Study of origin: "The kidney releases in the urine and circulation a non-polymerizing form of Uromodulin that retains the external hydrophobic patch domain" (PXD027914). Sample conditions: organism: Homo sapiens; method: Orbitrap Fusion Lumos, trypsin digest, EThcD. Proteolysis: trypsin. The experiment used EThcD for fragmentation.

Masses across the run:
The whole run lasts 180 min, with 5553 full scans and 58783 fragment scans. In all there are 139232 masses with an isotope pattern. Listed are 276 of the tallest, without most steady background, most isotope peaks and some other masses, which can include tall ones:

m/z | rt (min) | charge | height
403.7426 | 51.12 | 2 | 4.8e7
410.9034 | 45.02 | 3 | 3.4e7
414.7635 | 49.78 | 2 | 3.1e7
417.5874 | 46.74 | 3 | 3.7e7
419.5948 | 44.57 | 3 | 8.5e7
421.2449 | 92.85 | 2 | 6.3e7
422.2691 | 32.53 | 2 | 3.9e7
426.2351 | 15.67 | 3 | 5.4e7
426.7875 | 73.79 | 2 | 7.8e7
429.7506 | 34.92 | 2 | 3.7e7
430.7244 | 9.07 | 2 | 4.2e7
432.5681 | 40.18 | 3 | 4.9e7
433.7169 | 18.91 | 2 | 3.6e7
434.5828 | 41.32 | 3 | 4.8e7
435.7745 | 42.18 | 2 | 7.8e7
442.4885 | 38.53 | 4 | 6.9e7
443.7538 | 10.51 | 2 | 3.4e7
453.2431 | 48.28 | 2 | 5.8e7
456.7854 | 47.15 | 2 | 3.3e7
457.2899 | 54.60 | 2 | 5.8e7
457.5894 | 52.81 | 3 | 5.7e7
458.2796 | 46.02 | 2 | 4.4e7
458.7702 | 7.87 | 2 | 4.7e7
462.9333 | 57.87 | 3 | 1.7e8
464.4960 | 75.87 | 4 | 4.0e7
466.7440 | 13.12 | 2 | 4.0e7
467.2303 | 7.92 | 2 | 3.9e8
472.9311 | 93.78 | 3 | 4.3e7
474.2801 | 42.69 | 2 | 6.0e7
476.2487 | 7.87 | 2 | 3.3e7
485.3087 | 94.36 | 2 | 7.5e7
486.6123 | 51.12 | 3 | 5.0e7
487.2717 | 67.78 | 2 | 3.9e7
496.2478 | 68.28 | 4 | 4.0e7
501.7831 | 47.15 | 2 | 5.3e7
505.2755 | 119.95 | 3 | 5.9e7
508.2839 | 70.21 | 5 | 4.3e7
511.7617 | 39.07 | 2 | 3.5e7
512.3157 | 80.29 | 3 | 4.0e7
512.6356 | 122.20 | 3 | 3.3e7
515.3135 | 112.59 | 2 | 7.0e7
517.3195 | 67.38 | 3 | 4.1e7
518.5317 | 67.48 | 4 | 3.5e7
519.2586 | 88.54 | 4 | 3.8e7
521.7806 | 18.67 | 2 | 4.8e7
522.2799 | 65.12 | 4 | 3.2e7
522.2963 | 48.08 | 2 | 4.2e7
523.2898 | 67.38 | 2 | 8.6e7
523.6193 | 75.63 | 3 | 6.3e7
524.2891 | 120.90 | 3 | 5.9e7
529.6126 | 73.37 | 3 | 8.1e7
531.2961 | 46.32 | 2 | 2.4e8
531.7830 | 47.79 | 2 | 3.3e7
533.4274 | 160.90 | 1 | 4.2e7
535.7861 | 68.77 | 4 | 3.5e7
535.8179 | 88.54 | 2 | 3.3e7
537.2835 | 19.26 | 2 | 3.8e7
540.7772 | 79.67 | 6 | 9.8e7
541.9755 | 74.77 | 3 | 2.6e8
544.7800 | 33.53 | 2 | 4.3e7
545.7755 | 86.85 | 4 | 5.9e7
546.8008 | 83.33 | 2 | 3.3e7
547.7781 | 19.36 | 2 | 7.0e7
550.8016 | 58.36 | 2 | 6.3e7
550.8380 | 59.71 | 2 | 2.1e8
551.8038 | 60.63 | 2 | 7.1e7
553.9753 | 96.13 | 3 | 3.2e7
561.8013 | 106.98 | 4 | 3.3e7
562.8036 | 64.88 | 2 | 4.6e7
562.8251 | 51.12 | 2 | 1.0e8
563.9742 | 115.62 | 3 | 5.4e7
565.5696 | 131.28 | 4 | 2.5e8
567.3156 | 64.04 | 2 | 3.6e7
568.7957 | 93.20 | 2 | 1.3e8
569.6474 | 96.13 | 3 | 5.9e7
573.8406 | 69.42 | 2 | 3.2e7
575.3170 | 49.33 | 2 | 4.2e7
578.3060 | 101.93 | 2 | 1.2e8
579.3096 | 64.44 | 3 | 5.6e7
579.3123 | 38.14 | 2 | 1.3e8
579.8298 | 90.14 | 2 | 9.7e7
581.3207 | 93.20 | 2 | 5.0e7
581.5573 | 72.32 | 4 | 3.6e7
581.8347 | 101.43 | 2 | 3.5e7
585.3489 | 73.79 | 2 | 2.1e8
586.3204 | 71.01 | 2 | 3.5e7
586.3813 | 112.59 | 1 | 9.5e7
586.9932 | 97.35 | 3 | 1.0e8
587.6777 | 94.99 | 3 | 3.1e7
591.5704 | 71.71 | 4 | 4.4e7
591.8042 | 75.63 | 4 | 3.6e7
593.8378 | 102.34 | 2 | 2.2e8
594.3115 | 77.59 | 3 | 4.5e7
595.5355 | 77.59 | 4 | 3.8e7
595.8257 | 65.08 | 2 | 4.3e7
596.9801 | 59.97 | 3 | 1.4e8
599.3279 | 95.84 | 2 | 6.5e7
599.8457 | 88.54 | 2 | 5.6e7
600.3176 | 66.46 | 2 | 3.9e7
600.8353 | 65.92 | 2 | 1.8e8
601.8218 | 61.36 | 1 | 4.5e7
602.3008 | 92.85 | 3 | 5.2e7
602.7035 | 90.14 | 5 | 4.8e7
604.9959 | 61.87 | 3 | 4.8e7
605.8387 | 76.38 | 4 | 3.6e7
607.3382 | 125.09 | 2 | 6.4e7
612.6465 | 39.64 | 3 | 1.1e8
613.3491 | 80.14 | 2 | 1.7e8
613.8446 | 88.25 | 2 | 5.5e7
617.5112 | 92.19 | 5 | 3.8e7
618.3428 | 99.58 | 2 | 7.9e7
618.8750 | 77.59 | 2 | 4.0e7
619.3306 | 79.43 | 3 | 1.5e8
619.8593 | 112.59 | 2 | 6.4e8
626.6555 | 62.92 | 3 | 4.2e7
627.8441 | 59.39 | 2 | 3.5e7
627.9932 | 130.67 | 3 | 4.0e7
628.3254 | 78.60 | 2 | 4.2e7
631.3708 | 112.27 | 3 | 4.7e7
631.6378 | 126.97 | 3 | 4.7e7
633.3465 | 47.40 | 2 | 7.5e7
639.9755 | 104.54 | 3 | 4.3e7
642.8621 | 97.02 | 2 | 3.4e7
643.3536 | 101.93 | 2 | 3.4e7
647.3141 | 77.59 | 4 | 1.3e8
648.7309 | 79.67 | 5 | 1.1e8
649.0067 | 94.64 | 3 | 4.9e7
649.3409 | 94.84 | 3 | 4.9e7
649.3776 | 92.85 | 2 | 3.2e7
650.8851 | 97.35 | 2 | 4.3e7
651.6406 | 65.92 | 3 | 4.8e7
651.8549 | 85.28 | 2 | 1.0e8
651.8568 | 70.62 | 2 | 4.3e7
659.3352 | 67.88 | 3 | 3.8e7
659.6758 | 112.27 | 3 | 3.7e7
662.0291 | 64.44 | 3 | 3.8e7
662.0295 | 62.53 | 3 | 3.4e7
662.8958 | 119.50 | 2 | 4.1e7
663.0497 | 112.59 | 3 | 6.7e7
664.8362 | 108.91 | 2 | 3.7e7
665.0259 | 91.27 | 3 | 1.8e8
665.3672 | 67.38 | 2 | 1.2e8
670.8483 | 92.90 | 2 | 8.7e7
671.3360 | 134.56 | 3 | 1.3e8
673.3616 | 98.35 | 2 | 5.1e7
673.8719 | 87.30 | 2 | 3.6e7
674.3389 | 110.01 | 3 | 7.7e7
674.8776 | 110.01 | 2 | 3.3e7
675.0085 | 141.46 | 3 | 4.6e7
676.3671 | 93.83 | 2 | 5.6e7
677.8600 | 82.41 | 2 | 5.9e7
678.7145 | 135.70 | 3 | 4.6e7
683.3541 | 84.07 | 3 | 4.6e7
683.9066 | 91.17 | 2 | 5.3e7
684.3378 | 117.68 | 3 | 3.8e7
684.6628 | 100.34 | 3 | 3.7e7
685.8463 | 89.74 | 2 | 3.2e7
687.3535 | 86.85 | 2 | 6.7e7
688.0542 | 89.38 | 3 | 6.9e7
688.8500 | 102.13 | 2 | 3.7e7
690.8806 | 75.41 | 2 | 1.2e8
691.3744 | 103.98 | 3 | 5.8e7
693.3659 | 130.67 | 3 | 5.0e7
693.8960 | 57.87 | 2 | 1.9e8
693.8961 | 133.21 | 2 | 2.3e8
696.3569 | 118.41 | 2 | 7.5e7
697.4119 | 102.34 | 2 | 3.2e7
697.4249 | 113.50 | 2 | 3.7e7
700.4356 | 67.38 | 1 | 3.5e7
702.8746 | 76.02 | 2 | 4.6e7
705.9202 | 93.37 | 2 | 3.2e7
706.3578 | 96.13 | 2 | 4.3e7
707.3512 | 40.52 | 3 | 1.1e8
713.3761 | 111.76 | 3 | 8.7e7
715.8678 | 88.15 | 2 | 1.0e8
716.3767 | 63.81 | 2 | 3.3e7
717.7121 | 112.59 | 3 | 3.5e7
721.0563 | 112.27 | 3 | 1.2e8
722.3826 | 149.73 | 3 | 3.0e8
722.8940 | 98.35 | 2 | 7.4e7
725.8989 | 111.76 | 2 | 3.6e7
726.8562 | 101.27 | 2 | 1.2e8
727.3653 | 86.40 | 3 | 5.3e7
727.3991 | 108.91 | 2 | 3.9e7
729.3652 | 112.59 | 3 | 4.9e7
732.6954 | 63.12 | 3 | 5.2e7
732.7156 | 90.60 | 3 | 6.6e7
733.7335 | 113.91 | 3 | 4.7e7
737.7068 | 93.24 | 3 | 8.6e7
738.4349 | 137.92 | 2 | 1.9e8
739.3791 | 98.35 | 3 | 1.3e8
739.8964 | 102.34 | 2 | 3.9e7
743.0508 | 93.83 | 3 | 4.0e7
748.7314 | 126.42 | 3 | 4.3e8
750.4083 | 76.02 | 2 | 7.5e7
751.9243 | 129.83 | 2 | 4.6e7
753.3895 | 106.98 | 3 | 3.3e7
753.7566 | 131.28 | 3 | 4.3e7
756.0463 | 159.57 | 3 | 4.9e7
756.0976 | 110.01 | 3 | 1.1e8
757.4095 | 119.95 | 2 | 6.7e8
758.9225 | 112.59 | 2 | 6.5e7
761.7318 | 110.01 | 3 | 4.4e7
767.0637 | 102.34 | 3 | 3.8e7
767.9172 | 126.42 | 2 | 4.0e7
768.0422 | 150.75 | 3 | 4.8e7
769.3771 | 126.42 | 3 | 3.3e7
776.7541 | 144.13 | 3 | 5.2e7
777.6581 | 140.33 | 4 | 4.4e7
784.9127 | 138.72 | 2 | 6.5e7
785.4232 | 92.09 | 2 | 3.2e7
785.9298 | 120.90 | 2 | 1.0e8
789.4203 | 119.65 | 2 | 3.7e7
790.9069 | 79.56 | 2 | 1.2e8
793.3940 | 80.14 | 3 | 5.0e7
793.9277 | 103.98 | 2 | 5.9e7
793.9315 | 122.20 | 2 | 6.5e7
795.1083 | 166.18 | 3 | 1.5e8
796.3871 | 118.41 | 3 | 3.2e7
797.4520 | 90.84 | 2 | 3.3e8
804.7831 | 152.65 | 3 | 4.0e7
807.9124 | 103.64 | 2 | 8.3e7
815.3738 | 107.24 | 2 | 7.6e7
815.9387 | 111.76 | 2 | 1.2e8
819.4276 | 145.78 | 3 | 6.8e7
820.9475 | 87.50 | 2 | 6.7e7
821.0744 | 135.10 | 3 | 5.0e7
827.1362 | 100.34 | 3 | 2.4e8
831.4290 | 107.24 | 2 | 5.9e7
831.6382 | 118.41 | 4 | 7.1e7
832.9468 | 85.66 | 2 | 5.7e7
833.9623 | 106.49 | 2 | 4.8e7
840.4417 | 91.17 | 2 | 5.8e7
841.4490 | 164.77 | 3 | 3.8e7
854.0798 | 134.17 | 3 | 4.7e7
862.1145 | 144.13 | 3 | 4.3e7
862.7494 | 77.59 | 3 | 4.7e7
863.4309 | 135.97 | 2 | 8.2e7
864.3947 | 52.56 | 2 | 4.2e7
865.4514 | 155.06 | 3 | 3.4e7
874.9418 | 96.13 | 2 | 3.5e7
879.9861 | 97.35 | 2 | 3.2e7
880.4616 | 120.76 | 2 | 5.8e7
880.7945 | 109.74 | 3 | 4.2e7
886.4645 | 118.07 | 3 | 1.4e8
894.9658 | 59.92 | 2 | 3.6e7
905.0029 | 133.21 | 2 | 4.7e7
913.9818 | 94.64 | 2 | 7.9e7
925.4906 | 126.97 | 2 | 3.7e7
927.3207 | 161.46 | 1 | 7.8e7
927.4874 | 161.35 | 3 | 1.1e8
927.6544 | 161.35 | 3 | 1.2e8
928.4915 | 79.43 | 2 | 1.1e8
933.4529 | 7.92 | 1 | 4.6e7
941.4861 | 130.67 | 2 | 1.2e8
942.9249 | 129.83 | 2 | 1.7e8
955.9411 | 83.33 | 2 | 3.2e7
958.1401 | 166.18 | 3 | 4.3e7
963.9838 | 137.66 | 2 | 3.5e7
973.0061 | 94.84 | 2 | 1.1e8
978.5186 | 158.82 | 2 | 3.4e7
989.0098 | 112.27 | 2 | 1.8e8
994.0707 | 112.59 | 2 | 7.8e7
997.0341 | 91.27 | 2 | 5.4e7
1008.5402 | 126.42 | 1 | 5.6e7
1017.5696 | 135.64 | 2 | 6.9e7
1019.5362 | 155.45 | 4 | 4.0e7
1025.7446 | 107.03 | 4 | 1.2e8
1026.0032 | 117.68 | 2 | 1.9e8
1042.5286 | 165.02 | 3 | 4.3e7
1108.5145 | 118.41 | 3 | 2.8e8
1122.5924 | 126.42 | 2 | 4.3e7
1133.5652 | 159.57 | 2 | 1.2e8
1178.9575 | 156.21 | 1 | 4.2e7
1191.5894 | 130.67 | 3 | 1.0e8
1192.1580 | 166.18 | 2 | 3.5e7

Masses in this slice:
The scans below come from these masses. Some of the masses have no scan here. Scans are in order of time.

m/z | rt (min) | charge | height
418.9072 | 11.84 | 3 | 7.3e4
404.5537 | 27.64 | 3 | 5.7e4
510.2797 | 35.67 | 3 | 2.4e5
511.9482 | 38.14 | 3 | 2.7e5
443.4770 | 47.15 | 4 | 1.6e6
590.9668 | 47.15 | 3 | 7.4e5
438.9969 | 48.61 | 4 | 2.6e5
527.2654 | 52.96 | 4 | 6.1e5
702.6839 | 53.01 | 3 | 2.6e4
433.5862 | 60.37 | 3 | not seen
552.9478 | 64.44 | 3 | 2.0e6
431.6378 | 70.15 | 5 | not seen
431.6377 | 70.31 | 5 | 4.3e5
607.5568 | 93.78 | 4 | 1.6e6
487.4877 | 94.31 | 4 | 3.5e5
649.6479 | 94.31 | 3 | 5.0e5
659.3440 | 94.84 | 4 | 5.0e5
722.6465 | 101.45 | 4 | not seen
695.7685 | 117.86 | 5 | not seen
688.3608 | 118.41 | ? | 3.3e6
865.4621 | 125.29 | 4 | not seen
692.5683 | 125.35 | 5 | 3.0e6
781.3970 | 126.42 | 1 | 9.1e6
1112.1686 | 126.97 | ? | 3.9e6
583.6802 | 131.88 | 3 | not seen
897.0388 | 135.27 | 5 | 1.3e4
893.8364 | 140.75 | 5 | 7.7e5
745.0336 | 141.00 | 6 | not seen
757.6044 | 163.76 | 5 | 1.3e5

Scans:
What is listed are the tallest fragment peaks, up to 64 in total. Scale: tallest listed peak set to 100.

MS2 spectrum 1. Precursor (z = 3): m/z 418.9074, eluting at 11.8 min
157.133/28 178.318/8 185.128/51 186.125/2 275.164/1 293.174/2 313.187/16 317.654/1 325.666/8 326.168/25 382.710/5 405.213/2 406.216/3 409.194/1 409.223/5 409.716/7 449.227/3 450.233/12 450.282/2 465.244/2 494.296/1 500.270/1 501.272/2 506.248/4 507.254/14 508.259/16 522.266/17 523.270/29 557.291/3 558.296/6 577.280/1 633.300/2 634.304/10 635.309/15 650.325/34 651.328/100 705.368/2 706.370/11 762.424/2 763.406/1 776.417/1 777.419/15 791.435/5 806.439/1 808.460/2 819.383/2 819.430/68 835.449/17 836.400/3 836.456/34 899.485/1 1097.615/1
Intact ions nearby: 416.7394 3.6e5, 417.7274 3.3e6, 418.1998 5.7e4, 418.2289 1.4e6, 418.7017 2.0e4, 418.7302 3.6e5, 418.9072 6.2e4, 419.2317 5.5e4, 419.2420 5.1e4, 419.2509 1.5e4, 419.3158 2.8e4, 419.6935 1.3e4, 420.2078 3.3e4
Assigned peaks: none made
Possible peptides: unidentified
Several fragments fit a peptide of similar m/z: AIQGNGFK/2 at m/z 417.73, with b2 185.13, b3 313.19, y4 465.24, y5 522.27, y6 650.33, y7 763.41

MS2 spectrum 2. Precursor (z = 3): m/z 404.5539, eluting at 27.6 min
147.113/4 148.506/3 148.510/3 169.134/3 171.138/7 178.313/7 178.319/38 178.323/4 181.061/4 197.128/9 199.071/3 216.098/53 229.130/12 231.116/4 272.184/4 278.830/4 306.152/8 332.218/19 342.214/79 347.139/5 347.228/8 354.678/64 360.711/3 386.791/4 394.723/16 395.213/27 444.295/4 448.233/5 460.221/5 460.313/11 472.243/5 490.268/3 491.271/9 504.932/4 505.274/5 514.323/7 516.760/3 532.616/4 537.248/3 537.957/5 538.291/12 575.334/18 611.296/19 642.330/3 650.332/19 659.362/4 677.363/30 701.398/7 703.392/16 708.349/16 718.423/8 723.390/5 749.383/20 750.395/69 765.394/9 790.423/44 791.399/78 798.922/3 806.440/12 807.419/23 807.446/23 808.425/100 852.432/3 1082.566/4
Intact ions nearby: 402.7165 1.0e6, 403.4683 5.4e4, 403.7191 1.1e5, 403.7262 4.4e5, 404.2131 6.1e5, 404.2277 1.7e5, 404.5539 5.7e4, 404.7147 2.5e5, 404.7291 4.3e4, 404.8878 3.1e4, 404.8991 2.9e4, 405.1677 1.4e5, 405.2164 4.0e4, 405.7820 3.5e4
Assigned peaks: none made
Possible peptides: no reliable match

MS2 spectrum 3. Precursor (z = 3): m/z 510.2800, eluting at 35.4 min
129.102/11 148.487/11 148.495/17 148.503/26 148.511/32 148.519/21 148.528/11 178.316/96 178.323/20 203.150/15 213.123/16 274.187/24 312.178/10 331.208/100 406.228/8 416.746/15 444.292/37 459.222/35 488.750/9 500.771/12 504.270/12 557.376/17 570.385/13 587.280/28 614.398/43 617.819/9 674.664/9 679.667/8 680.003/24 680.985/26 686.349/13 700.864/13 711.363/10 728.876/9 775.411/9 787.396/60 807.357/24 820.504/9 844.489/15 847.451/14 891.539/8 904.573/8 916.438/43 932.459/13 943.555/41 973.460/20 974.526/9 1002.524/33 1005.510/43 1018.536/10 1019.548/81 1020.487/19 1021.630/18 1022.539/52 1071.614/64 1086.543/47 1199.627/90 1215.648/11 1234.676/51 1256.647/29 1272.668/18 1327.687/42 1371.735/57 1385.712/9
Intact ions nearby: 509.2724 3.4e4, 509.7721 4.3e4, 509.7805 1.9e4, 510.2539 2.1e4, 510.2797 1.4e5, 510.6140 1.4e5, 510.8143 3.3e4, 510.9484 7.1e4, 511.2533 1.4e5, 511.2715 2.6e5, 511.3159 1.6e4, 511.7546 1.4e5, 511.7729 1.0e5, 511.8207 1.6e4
Assigned peaks: [(203.15, "c2"), (274.19, "c3"), (312.18, "y2"), (331.21, "c4"), (444.29, "c5"), (459.22, "z3"), (504.27, "prec-18^3"), (557.38, "c6"), (587.28, "z4"), (614.40, "c7"), (686.35, "z5"), (700.86, "y13^2"), (787.40, "z6"), (844.49, "c9"), (916.44, "z7"), (932.46, "y7"), (943.56, "c10"), (973.46, "z8"), (1071.61, "c11"), (1086.54, "z9"), (1199.63, "z10"), (1215.65, "y10"), (1234.68, "c12"), (1256.65, "z11"), (1272.67, "y11"), (1327.69, "z12"), (1371.74, "c13"), (1385.71, "z13+1")]
Possible peptides:
  KGAGLLGETVQYHR (99%)

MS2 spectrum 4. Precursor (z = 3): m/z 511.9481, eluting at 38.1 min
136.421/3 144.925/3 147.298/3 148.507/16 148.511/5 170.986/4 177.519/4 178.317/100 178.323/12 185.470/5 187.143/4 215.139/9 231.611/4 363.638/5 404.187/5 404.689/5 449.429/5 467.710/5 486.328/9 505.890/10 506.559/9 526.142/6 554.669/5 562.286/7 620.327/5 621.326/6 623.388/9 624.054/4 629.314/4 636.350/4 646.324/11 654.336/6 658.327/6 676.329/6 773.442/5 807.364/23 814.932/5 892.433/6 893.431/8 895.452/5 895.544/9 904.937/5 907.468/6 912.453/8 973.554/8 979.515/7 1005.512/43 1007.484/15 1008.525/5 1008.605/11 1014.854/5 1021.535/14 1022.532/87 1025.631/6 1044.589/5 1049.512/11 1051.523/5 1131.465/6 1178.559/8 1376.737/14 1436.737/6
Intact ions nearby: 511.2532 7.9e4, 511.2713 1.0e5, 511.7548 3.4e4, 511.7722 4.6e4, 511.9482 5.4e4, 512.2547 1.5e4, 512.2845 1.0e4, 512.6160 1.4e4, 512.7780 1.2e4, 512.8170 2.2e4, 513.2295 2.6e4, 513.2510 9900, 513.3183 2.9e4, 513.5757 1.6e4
Assigned peaks: [(486.33, "c4"), (562.29, "z5"), (623.39, "c5"), (646.32, "z11^2"), (654.34, "y11^2"), (676.33, "z6"), (912.45, "z8"), (973.55, "c8"), (1044.59, "c9"), (1049.51, "z9"), (1178.56, "z10"), (1376.74, "c12")]
Possible peptides:
  IILEHHVNAFGQR (99%)

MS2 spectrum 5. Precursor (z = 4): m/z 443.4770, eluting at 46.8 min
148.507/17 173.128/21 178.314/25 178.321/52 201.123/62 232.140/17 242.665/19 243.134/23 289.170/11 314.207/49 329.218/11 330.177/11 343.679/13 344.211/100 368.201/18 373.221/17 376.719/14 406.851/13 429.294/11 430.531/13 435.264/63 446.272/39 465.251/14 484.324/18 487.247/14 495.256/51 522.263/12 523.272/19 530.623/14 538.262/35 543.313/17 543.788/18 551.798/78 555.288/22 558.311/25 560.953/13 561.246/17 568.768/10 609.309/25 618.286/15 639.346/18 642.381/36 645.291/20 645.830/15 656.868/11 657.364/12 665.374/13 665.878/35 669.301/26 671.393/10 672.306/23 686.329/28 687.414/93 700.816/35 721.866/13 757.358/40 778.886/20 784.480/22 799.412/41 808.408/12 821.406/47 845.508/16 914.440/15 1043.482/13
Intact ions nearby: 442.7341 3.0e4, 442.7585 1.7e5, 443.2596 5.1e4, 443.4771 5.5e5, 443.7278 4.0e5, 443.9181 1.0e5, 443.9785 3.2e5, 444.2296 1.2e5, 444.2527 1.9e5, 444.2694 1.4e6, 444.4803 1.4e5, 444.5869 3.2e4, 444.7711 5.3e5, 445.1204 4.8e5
Assigned peaks: [(330.18, "c3"), (368.20, "y9^3"), (373.22, "y6^2"), (429.29, "z4"), (487.25, "z8^2"), (495.26, "y8^2"), (538.26, "b6"), (543.79, "z9^2"), (551.80, "y9^2"), (555.29, "c6"), (609.31, "z10^2"), (645.83, "y11^2"), (669.30, "b7"), (672.31, "c12^2"), (686.33, "c7"), (700.82, "c13^2"), (721.87, "z13^2"), (757.36, "c14^2"), (778.89, "z14^2"), (799.41, "c8"), (821.41, "c15^2"), (914.44, "c9"), (1043.48, "c10")]
Possible peptides:
  TPNAPGMLDEHYGLKK (99%)

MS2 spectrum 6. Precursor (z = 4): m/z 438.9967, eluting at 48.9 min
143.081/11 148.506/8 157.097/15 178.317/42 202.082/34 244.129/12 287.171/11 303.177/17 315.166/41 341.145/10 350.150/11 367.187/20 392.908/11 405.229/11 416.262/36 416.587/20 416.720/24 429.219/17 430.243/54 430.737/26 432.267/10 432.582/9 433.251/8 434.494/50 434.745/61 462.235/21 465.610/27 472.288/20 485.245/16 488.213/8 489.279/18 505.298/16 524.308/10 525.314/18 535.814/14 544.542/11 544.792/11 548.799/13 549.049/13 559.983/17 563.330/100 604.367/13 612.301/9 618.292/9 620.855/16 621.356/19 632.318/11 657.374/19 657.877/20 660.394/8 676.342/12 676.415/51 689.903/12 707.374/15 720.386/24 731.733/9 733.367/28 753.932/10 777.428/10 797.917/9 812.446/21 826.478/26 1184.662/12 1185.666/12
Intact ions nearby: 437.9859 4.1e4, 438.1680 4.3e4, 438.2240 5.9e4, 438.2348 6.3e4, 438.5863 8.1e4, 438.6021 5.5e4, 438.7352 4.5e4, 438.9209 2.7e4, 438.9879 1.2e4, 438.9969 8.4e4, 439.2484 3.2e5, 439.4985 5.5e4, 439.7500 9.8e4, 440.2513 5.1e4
Assigned peaks: [(341.15, "b3-18"), (392.91, "y11^3"), (416.59, "y12^3"), (434.49, "prec-18^4"), (434.75, "prec-17^4"), (465.61, "y13^3"), (488.21, "b4-18"), (524.31, "z10^2"), (689.90, "z13^2"), (707.37, "c6"), (720.39, "c13^2"), (753.93, "z14^2"), (812.45, "c15^2")]
Possible peptides:
  ETQFALEGKPAHIIAK (45%)
  ETQFAIEGKPAHIIAK (45%)
Leucine and isoleucine cannot be told apart here.
Likely also present: NSLFLAGR/2 at m/z 439.25, with b2 202.08, y3 303.18, b3 315.17, y4 416.26, b4 462.24, y5 563.33, y6 676.42

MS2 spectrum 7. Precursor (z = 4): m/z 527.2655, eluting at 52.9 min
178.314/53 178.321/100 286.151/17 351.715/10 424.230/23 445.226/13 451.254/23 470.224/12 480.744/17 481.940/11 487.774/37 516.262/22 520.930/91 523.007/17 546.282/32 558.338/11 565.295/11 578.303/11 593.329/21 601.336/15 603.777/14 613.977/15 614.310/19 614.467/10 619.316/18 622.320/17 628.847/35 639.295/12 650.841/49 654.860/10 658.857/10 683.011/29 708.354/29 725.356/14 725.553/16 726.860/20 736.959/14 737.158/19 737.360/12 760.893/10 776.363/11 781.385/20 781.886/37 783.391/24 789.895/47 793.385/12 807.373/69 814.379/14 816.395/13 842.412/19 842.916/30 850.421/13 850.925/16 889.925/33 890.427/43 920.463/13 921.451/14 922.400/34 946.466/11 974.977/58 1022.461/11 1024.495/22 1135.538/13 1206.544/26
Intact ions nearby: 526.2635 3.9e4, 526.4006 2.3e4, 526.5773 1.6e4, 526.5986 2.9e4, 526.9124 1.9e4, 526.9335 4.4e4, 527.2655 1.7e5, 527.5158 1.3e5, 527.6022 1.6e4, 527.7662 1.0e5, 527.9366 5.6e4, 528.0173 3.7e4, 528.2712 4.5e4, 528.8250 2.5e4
Assigned peaks: [(424.23, "c3"), (451.25, "z8^2"), (487.77, "y9^2"), (523.01, "prec-17^4"), (578.30, "c5"), (593.33, "z11^2"), (601.34, "y11^2"), (603.78, "c11^2"), (613.98, "z17^3"), (614.31, "z17^3 M+1"), (619.32, "y17^3"), (639.30, "c12^2"), (650.84, "z12^2"), (658.86, "y12^2"), (708.35, "z13^2"), (807.37, "c7"), (816.40, "c15^2"), (842.41, "z16^2"), (842.92, "z16^2 M+1"), (850.42, "y16^2"), (850.93, "y16^2 M+1"), (889.93, "c16^2"), (890.43, "c16^2 M+1"), (920.46, "z17^2"), (922.40, "c8"), (946.47, "c17^2"), (974.98, "c18^2"), (1206.54, "c11")]
Possible peptides:
  SYRGPNDDNLGAEKPFLGR (99%)

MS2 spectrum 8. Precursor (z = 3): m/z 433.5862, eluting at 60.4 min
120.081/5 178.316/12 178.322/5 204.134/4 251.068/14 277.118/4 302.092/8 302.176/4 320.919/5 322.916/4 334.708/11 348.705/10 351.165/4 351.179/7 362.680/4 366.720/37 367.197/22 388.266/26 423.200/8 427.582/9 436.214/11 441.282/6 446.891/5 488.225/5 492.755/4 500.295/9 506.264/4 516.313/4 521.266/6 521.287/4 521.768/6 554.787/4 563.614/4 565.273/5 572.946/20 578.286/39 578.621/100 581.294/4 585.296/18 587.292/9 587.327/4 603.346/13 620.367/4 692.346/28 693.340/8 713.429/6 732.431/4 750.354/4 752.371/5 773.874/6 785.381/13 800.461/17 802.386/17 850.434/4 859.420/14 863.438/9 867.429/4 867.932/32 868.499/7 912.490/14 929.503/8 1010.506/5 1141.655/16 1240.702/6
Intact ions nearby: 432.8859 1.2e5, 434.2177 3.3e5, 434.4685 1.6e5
Assigned peaks: [(302.18, "y5^2"), (348.71, "b6^2"), (388.27, "c3"), (427.58, "prec-18^3"), (500.30, "z4"), (516.31, "y4"), (587.33, "z5"), (603.35, "y5"), (713.43, "c6"), (800.46, "c7"), (929.50, "c8"), (1141.66, "c10")]
Possible peptides:
  LTRDPLSEVIR (99%)

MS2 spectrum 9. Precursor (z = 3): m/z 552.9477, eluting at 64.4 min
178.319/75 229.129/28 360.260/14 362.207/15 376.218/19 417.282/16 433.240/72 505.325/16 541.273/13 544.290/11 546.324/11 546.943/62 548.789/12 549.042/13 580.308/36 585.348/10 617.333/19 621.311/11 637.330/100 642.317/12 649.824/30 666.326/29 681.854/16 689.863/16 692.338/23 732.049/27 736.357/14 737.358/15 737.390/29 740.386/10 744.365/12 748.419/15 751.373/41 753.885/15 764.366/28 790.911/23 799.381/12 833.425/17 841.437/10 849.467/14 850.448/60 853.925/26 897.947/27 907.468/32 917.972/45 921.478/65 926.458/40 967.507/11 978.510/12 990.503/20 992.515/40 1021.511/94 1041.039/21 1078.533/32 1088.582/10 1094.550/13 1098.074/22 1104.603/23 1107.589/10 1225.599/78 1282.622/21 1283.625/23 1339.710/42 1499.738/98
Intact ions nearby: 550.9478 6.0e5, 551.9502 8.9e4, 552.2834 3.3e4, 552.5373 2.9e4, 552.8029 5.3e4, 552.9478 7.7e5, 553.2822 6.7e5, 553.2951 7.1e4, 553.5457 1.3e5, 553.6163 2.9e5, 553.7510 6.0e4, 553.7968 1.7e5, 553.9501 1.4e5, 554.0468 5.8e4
Assigned peaks: [(376.22, "c4"), (433.24, "c5"), (546.94, "prec-18^3"), (580.31, "c6"), (621.31, "y11^2"), (637.33, "c7"), (649.82, "y12^2"), (666.33, "z5"), (692.34, "z13^2"), (736.36, "y6-17"), (737.36, "z6"), (751.37, "c8"), (764.37, "z15^2"), (850.45, "z7"), (907.47, "z8"), (921.48, "c10"), (992.52, "c11"), (1021.51, "z9"), (1078.53, "z10"), (1088.58, "b12"), (1094.55, "y10"), (1225.60, "z11"), (1282.62, "z12"), (1283.63, "z12+1"), (1339.71, "c14"), (1499.74, "c15")]
Possible peptides:
  LGSTGFGNGIAIPHC[Carbamidomethyl]R (99%)

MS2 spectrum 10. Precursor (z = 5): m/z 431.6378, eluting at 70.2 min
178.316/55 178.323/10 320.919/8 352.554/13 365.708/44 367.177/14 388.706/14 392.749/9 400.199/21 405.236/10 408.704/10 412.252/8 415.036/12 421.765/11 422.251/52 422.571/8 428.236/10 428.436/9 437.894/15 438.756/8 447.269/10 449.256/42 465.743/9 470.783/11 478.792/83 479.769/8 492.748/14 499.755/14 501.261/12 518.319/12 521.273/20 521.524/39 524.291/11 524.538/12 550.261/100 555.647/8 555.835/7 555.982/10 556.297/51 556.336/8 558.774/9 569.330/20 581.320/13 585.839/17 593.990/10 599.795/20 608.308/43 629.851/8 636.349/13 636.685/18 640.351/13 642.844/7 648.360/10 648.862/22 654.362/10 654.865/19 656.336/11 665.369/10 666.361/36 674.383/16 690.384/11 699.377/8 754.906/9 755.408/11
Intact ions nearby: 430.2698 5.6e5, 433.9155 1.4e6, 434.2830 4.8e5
Assigned peaks: [(352.55, "y9^3"), (365.71, "y6^2"), (367.18, "b10^3"), (388.71, "c6^2"), (400.20, "b11^3"), (405.24, "c3"), (408.70, "b7^2"), (422.25, "y7^2"), (428.24, "prec-17^5"), (428.44, "prec-17^5 M+1"), (437.89, "b12^3"), (465.74, "c8^2"), (470.78, "z8^2"), (478.79, "y8^2"), (492.75, "b9^2"), (501.26, "c9^2"), (518.32, "c4"), (550.26, "b10^2"), (556.30, "int(PHIAH)"), (558.77, "c10^2"), (585.84, "y10^2"), (599.80, "b11^2"), (608.31, "c11^2"), (656.34, "b12^2"), (666.36, "c18^3"), (690.38, "z13^2"), (754.91, "z14^2"), (755.41, "z14^2 M+1")]
Possible peptides:
  HLHIEEGPADVLIPHIAHR (99%)

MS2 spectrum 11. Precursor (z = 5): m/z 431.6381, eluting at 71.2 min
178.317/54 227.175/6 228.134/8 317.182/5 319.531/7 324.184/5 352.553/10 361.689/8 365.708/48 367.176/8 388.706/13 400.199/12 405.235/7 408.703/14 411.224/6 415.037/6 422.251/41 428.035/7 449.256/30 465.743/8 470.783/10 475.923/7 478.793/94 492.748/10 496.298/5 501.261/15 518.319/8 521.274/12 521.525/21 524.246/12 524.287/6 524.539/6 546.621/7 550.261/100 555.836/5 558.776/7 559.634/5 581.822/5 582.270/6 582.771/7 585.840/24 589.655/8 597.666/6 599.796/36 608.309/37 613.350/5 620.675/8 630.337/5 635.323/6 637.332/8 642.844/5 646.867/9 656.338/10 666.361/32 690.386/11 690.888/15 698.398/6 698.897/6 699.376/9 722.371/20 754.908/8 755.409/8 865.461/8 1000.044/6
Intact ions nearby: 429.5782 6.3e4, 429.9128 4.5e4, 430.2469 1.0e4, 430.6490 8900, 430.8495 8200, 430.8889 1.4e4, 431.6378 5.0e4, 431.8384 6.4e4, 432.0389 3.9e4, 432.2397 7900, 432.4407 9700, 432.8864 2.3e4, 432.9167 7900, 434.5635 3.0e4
The same precursor as scan 10. Recurring here: scan 10's y6^2, y7^2, y8^2, y9^3, y10^2, z8^2, z13^2 and z14^2.
Assigned peaks: [(227.18, "int(LI)"), (317.18, "y5^2"), (319.53, "y8^3"), (324.18, "c5^2"), (352.55, "y9^3"), (365.71, "y6^2"), (367.18, "b10^3"), (388.71, "c6^2"), (400.20, "b11^3"), (405.24, "c3"), (408.70, "b7^2"), (422.25, "y7^2"), (428.04, "prec-18^5"), (465.74, "c8^2"), (470.78, "z8^2"), (478.79, "y8^2"), (492.75, "b9^2"), (496.30, "y4"), (501.26, "c9^2"), (518.32, "c4"), (546.62, "z15^3"), (550.26, "b10^2"), (558.78, "c10^2"), (585.84, "y10^2"), (589.66, "y16^3"), (599.80, "b11^2"), (608.31, "c11^2"), (613.35, "z11^2"), (620.68, "c17^3"), (630.34, "b5"), (656.34, "b12^2"), (666.36, "c18^3"), (690.39, "z13^2"), (690.89, "z13^2 M+1"), (698.40, "y13^2"), (698.90, "y13^2 M+1"), (754.91, "z14^2"), (755.41, "z14^2 M+1"), (1000.04, "y18-18^2")]
Possible peptides:
  HLHIEEGPADVLIPHIAHR (99%)

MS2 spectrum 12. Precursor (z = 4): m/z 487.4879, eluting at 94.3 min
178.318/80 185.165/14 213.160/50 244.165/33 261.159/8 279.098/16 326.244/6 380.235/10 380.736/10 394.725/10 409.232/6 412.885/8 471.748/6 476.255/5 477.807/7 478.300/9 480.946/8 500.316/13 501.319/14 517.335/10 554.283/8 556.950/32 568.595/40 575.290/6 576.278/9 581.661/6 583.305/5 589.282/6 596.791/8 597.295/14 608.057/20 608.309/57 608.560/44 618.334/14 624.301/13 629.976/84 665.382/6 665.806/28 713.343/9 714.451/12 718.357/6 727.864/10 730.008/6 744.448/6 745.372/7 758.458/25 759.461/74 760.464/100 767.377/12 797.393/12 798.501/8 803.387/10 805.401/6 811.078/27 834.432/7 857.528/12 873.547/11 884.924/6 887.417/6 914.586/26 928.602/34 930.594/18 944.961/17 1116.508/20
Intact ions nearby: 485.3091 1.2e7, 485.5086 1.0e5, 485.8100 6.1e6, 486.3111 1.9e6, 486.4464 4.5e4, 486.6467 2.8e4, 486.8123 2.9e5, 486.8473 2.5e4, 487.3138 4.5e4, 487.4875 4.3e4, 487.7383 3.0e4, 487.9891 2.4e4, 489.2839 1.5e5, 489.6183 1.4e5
Assigned peaks: [(244.17, "y2"), (279.10, "b2"), (556.95, "y14^3"), (568.60, "b14^3"), (576.28, "z10^2"), (618.33, "z5"), (665.81, "c11^2"), (727.86, "z12^2"), (797.39, "c6"), (803.39, "c13^2"), (1116.51, "c9")]
Possible peptides:
  YDPTRFDFGDVKFDPK (90%)

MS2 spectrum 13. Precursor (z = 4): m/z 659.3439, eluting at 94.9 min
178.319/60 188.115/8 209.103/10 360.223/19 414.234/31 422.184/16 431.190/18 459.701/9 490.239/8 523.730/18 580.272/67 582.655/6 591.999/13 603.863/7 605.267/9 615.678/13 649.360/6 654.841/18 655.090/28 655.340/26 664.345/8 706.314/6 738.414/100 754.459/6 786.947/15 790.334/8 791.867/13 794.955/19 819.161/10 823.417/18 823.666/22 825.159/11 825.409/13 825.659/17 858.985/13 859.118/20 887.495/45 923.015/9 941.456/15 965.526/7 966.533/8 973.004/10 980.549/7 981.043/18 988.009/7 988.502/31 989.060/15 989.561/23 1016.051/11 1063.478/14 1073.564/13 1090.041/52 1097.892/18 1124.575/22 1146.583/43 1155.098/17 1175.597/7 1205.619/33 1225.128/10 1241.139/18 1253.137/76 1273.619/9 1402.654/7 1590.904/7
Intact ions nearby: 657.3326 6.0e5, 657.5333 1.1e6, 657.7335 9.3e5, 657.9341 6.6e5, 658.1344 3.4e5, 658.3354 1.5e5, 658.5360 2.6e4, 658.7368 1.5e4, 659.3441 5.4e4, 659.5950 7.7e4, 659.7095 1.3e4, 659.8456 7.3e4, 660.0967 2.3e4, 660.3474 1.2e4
Assigned peaks: [(188.12, "z2"), (360.22, "y4"), (654.84, "prec-18^4"), (655.09, "prec-17^4"), (655.34, "prec-17^4 M+1"), (754.46, "z8"), (791.87, "c15^2"), (941.46, "c18^2"), (966.53, "y20-18^2"), (1090.04, "c21^2"), (1146.58, "c22^2"), (1253.14, "c25^2")]
Possible peptides:
  YAAYDTHAGSLDRSGLSVSPLLGVGK (40%)
  HATYDTTAGQLPNGHLSVSPLLGVGK as its M+1 isotope (20%)
More than one sequence is compatible with the scan.

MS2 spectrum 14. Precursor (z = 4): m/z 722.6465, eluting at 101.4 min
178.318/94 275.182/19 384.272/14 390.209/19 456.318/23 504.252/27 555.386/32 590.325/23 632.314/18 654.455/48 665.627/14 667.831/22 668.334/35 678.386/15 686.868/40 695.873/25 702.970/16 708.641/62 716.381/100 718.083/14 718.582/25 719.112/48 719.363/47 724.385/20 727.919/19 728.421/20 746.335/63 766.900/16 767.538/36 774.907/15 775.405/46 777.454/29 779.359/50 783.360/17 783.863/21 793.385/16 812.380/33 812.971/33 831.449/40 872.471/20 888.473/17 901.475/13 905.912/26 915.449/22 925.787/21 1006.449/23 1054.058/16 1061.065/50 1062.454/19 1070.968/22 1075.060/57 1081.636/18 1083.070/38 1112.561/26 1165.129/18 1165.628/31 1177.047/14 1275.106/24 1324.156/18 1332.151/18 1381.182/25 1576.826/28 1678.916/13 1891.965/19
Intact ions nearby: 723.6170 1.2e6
Assigned peaks: [(632.31, "b11^2"), (667.83, "b12^2"), (668.33, "b12^2 M+1"), (678.39, "y13^2"), (727.92, "y14^2"), (728.42, "y14^2 M+1"), (766.90, "b14^2"), (777.45, "y15^2"), (812.97, "y16^2")]
Possible peptides:
  VASREEYVTDIAVVPEGSTLVLQAGKR (60%)

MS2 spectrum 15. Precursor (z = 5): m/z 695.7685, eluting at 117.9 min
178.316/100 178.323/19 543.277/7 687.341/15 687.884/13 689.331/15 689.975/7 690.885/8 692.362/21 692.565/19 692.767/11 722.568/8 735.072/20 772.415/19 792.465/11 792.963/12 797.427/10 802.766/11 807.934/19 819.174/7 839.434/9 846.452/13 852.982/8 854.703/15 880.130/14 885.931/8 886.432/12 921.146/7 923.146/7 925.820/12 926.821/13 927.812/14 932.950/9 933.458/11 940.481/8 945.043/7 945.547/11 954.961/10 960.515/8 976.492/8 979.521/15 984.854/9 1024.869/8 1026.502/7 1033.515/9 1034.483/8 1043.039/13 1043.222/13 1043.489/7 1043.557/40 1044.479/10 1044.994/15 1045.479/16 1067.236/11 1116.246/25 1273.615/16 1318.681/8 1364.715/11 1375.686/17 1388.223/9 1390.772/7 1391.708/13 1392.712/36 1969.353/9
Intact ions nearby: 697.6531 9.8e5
Assigned peaks: [(692.36, "prec-17^5"), (692.57, "prec-17^5 M+1"), (692.77, "prec-17^5 M+2"), (735.07, "z21^3"), (792.47, "y15^2"), (792.96, "y15^2 M+1"), (839.43, "c8"), (852.98, "z16^2"), (886.43, "c17^2"), (940.48, "c9"), (945.04, "z18^2"), (945.55, "z18^2 M+1"), (954.96, "c18^2"), (1024.87, "z29^3"), (1043.22, "c30^3"), (1043.56, "c30^3 M+1"), (1273.62, "c12"), (1318.68, "y25-17^2")]
Possible peptides:
  VSAEHGIQTFADNAEAIHGVDVIVLAVKPQAM[Oxidation]K (90%)

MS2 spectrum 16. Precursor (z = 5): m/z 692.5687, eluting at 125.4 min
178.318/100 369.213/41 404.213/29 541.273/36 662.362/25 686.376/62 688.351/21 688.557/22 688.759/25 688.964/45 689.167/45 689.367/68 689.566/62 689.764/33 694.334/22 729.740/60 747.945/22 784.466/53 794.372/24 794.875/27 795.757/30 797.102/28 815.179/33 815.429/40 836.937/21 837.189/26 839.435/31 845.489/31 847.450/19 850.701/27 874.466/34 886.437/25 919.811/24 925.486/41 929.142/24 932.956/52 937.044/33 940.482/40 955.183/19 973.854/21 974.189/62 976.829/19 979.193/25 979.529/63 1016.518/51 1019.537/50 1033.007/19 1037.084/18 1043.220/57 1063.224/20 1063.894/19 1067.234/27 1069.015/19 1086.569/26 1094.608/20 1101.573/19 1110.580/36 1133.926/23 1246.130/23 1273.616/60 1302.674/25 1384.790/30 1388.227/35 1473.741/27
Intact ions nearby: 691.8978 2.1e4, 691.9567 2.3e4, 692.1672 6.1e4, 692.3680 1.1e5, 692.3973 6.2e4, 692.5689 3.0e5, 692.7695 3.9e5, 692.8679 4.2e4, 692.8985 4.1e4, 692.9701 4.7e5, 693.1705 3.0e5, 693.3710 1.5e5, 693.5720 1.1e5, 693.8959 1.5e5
Compared with scan 15, this peptide measures about 16.00 Da lighter. The peaks in common include that scan's c8, c9, c12, c17^2 and c30^3. Shifted by that mass, divided by the ion's charge: that scan's y15^2 to 784.47, z18^2 to 937.04, z21^3 to 729.74, z29^3 to 1019.54.
Assigned peaks: [(404.21, "c4"), (541.27, "c5"), (686.38, "z6"), (688.96, "prec-18^5"), (689.17, "prec-17^5"), (689.37, "prec-17^5 M+1"), (689.57, "prec-17^5 M+2"), (689.76, "prec-17^5 M+3"), (694.33, "c13^2"), (729.74, "z21^3"), (747.95, "z14^2"), (784.47, "y15^2"), (794.37, "c15^2"), (794.88, "c15^2 M+1"), (797.10, "y23^3"), (839.44, "c8"), (874.47, "z25^3"), (886.44, "c17^2"), (919.81, "b27^3"), (925.49, "c27^3"), (937.04, "z18^2"), (940.48, "c9"), (973.85, "z28^3"), (974.19, "z28^3 M+1"), (979.19, "y28^3"), (979.53, "y28^3 M+1"), (1019.54, "z29^3"), (1033.01, "c20^2"), (1037.08, "z20^2"), (1043.22, "c30^3"), (1110.58, "c32^3"), (1246.13, "c24^2"), (1273.62, "c12"), (1302.67, "c25^2")]
Possible peptides:
  VSAEHGIQTFADNAEAIHGVDVIVLAVKPQAMK (99%)

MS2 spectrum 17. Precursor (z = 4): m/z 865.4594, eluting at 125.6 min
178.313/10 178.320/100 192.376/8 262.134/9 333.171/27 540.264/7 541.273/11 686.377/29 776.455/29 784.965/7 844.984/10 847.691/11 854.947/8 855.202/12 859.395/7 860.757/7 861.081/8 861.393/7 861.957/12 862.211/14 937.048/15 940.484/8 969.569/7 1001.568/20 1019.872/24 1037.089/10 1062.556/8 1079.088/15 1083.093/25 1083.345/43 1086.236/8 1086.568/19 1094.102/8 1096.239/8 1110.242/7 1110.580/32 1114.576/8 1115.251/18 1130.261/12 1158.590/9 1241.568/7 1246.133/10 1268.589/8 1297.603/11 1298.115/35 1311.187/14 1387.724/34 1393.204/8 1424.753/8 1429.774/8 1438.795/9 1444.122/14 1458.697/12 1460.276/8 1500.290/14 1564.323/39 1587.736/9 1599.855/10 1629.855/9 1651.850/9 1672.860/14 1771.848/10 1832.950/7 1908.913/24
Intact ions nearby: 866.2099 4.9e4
Same neutral mass as scan 16, at another charge and at about the same time. Recurring here: that scan's c5, c9, c24^2, c32^3, z6, z18^2 and z20^2.
Assigned peaks: [(262.13, "z2"), (333.17, "z3"), (540.26, "c5-1"), (541.27, "c5"), (686.38, "z6"), (776.46, "z15^2"), (844.98, "z16^2"), (937.05, "z18^2"), (940.48, "c9"), (969.57, "z9"), (1001.57, "z19^2"), (1037.09, "z20^2"), (1062.56, "z30^3"), (1086.24, "z31^3"), (1086.57, "z31^3 M+1"), (1094.10, "z21^2"), (1110.58, "c32^3"), (1115.25, "z32^3"), (1158.59, "c11"), (1246.13, "c24^2"), (1311.19, "z25^2"), (1387.72, "c27^2"), (1458.70, "c14"), (1460.28, "z28^2"), (1500.29, "c29^2"), (1564.32, "c30^2"), (1587.74, "c15"), (1599.86, "c31^2"), (1771.85, "c17"), (1908.91, "c18")]
Possible peptides:
  VSAEHGIQTFADNAEAIHGVDVIVLAVKPQAMK (99%)

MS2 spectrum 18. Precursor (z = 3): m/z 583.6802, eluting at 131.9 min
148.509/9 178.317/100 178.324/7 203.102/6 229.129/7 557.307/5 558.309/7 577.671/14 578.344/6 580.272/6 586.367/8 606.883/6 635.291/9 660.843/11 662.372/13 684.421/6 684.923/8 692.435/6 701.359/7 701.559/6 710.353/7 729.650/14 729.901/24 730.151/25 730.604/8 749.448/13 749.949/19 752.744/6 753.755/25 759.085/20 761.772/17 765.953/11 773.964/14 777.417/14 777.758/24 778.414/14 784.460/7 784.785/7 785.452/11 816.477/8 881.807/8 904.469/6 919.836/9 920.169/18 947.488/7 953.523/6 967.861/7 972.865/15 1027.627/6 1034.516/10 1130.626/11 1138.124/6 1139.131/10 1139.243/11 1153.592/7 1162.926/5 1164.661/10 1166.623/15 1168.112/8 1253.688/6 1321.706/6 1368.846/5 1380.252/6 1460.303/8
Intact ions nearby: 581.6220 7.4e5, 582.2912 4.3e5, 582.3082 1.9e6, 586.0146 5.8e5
Assigned peaks: [(203.10, "b2"), (577.67, "prec-18^3"), (586.37, "z5"), (684.42, "z12^2"), (684.92, "z12^2 M+1"), (692.44, "y12^2"), (765.95, "z13^2"), (773.96, "y13^2"), (816.48, "z14^2"), (1027.63, "z9"), (1164.66, "c10"), (1368.85, "z12+1")]
Possible peptides:
  TTYILNSILQDVIKK (90%)

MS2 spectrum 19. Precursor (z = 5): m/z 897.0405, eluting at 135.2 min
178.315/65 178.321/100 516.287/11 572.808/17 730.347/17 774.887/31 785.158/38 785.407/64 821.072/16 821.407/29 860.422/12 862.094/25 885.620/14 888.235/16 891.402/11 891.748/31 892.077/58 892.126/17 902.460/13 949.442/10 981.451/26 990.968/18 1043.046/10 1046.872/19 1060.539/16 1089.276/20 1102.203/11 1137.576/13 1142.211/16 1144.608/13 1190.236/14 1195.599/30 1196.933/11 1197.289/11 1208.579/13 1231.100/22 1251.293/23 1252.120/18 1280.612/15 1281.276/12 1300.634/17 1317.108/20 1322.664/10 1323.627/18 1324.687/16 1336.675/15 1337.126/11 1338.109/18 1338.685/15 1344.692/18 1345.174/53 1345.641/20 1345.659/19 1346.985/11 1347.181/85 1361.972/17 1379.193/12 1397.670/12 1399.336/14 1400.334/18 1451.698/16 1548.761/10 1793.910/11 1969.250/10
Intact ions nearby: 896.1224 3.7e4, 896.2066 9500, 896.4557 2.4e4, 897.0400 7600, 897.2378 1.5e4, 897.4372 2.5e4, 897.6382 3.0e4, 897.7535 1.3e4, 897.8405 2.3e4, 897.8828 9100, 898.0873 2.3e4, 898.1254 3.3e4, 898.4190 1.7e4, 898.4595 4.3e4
Assigned peaks: [(516.29, "c4"), (860.42, "c7"), (862.09, "b23^3"), (902.46, "c15^2"), (949.44, "y17^2"), (990.97, "z18^2"), (1043.05, "c18^2"), (1060.54, "c9")]
Possible peptides:
  NRLDQDTSIHWHGIILPANMDGVPGLSFHGIAPDGM[Oxidation]YEYK (45%)
  NRLDQDTSIHWHGIILPANM[Oxidation]DGVPGLSFHGIAPDGMYEYK (10%)
The site of the modification is ambiguous.

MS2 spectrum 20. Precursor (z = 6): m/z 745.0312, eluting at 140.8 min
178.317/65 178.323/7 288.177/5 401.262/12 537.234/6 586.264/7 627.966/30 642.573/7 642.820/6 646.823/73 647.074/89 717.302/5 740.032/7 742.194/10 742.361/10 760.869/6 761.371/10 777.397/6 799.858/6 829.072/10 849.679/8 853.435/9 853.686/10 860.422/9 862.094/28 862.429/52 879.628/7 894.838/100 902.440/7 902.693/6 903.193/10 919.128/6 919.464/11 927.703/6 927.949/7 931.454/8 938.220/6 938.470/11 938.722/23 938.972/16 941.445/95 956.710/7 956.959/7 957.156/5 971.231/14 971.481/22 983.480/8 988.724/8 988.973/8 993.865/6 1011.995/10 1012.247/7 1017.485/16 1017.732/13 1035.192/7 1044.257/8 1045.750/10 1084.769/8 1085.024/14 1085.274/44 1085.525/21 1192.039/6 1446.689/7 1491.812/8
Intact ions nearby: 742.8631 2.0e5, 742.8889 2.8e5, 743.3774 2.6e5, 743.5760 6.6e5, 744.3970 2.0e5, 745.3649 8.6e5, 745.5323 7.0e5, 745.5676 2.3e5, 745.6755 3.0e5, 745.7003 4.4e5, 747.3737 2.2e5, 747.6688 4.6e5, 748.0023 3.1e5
Assigned peaks: [(288.18, "c2"), (401.26, "c3"), (537.23, "y9^2"), (586.26, "z4"), (627.97, "y17^3"), (717.30, "z5"), (742.19, "prec-17^6"), (742.36, "prec-17^6 M+1"), (760.87, "c12^2"), (761.37, "c12^2 M+1"), (777.40, "c20^3"), (799.86, "z14^2"), (829.07, "b22^3"), (860.42, "c7"), (862.09, "b23^3"), (862.43, "b23^3 M+1"), (919.13, "c25^3"), (919.46, "c25^3 M+1"), (931.45, "y26^3"), (941.45, "y17^2")]
Possible peptides:
  NRLDQDTSIHWHGIILPANMDGVPGLSFHGIAPDGMYEYK (65%)
  NRLDQDTSIHWHGILLPANMDGVPGLSFHGIAPDGMYEYK (20%)
Leucine and isoleucine cannot be told apart here.

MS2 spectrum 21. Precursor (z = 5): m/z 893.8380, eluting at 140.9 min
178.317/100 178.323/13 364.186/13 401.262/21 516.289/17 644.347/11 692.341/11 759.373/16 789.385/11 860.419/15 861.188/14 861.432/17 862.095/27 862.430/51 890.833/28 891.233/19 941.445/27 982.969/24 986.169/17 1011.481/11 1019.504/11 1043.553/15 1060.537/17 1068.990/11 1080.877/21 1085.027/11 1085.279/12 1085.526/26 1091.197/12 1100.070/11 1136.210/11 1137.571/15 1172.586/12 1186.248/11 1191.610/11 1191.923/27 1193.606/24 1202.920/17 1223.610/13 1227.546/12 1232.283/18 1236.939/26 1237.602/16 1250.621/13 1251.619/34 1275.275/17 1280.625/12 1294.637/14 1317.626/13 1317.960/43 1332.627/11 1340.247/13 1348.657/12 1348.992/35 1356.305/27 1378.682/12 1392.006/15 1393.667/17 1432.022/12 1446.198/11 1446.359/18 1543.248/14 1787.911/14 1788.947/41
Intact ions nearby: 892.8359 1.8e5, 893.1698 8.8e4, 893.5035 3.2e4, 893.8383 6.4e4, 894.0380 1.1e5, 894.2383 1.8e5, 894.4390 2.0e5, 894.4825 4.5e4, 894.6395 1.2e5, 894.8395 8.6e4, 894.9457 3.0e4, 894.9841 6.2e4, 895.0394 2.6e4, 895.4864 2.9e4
Assigned peaks: [(401.26, "c3"), (516.29, "c4"), (644.35, "c5"), (692.34, "c11^2"), (759.37, "c6"), (789.39, "c13^2"), (860.42, "c7"), (862.10, "b23^3"), (862.43, "b23^3 M+1"), (941.45, "y17^2"), (982.97, "z18^2"), (1011.48, "z19^2"), (1060.54, "c9"), (1068.99, "z20^2"), (1100.07, "c19^2"), (1136.21, "z31^3"), (1202.92, "z33^3"), (1227.55, "z11"), (1250.62, "c35^3"), (1251.62, "c22^2"), (1317.63, "z36^3"), (1317.96, "z36^3 M+1"), (1348.66, "c37^3"), (1348.99, "c37^3 M+1"), (1393.67, "z38^3")]
Possible peptides:
  NRLDQDTSIHWHGIILPANMDGVPGLSFHGIAPDGMYEYK (65%)
  NRLDQDTSIHWHGILLPANMDGVPGLSFHGIAPDGMYEYK (20%)
Leucine and isoleucine cannot be told apart here.

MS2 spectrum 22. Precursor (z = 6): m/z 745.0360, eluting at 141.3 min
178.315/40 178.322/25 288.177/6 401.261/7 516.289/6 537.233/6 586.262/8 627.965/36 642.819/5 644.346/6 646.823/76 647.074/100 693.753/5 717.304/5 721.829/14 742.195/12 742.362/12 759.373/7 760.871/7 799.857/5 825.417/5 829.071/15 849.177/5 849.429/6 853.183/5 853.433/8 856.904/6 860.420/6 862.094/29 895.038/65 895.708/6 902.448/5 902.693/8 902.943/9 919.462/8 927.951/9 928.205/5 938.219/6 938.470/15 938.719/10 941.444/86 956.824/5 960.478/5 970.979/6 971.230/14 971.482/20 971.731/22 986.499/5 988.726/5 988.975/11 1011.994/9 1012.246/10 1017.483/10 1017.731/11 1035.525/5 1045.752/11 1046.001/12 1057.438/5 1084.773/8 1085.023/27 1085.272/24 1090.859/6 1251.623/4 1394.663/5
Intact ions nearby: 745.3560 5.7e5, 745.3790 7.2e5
Assigned peaks: [(288.18, "c2"), (401.26, "c3"), (516.29, "c4"), (537.23, "y9^2"), (586.26, "z4"), (627.97, "y17^3"), (644.35, "c5"), (717.30, "z5"), (742.20, "prec-17^6"), (742.36, "prec-17^6 M+1"), (759.37, "c6"), (760.87, "c12^2"), (799.86, "z14^2"), (829.07, "b22^3"), (860.42, "c7"), (862.09, "b23^3"), (941.44, "y17^2"), (956.82, "c26^3"), (1057.44, "z9"), (1251.62, "c22^2")]
Possible peptides:
  NRLDQDTSIHWHGIILPANMDGVPGLSFHGIAPDGMYEYK (65%)
  NRLDQDTSIHWHGILLPANMDGVPGLSFHGIAPDGMYEYK (20%)
Leucine and isoleucine cannot be told apart here.

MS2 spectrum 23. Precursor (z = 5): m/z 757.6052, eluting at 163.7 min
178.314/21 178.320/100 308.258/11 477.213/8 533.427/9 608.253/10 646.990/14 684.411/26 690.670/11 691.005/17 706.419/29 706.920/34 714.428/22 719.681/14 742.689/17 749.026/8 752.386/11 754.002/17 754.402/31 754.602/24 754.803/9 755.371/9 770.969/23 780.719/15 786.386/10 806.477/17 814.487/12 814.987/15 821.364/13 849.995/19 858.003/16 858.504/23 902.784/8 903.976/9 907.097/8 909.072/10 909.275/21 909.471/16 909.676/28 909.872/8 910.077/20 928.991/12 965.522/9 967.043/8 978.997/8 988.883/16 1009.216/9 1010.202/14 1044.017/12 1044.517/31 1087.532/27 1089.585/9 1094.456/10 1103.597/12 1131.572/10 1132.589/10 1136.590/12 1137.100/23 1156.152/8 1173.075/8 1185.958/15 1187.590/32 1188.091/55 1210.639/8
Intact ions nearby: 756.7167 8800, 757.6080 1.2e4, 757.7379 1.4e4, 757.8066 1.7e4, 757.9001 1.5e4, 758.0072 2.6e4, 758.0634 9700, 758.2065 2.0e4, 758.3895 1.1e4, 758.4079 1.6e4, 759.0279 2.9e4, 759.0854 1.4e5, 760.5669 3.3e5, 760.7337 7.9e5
Assigned peaks: [(477.21, "c4"), (608.25, "c5"), (706.42, "z13^2"), (706.92, "z13^2 M+1"), (714.43, "y13^2"), (754.00, "prec-18^5"), (770.97, "y14^2"), (806.48, "z15^2"), (814.49, "y15^2"), (814.99, "y15^2 M+1"), (821.36, "c8"), (850.00, "z16^2"), (858.00, "y16^2"), (858.50, "y16^2 M+1"), (988.88, "z27^3"), (1044.02, "c19^2"), (1087.53, "c20^2"), (1103.60, "z31^3"), (1185.96, "c33^3"), (1187.59, "c22^2"), (1188.09, "c22^2 M+1")]
Possible peptides:
  ALC[Carbamidomethyl]DMAAARPQPIPVFAEMSSINPVIVLPQALHAR (60%)

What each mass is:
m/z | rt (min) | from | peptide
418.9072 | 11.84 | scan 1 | unknown
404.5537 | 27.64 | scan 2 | unknown
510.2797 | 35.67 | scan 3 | KGAGLLGETVQYHR
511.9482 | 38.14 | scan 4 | IILEHHVNAFGQR
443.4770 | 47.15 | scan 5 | TPNAPGMLDEHYGLKK
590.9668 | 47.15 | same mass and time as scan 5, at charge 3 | TPNAPGMLDEHYGLKK
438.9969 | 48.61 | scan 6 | ETQFALEGKPAHIIAK (I or L uncertain)
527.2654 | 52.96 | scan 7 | SYRGPNDDNLGAEKPFLGR
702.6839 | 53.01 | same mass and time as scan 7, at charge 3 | SYRGPNDDNLGAEKPFLGR
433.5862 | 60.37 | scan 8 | LTRDPLSEVIR
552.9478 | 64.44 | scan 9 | LGSTGFGNGIAIPHC[Carbamidomethyl]R
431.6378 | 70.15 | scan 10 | HLHIEEGPADVLIPHIAHR
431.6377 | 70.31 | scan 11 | HLHIEEGPADVLIPHIAHR
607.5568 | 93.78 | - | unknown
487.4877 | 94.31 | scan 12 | YDPTRFDFGDVKFDPK
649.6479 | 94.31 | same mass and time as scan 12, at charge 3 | YDPTRFDFGDVKFDPK
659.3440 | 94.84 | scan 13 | YAAYDTHAGSLDRSGLSVSPLLGVGK (only a guess)
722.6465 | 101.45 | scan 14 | VASREEYVTDIAVVPEGSTLVLQAGKR (uncertain)
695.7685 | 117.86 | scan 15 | VSAEHGIQTFADNAEAIHGVDVIVLAVKPQAM[Oxidation]K
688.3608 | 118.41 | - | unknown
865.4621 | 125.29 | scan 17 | VSAEHGIQTFADNAEAIHGVDVIVLAVKPQAMK
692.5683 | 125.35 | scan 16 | VSAEHGIQTFADNAEAIHGVDVIVLAVKPQAMK
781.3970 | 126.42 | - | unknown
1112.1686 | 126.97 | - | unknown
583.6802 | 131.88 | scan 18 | TTYILNSILQDVIKK
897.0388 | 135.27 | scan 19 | NRLDQDTSIHWHGIILPANMDGVPGLSFHGIAPDGM[Oxidation]YEYK (only a guess)
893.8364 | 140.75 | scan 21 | NRLDQDTSIHWHGIILPANMDGVPGLSFHGIAPDGMYEYK (I or L uncertain)
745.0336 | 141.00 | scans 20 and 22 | NRLDQDTSIHWHGIILPANMDGVPGLSFHGIAPDGMYEYK (I or L uncertain)
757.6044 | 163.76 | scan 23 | ALC[Carbamidomethyl]DMAAARPQPIPVFAEMSSINPVIVLPQALHAR (uncertain)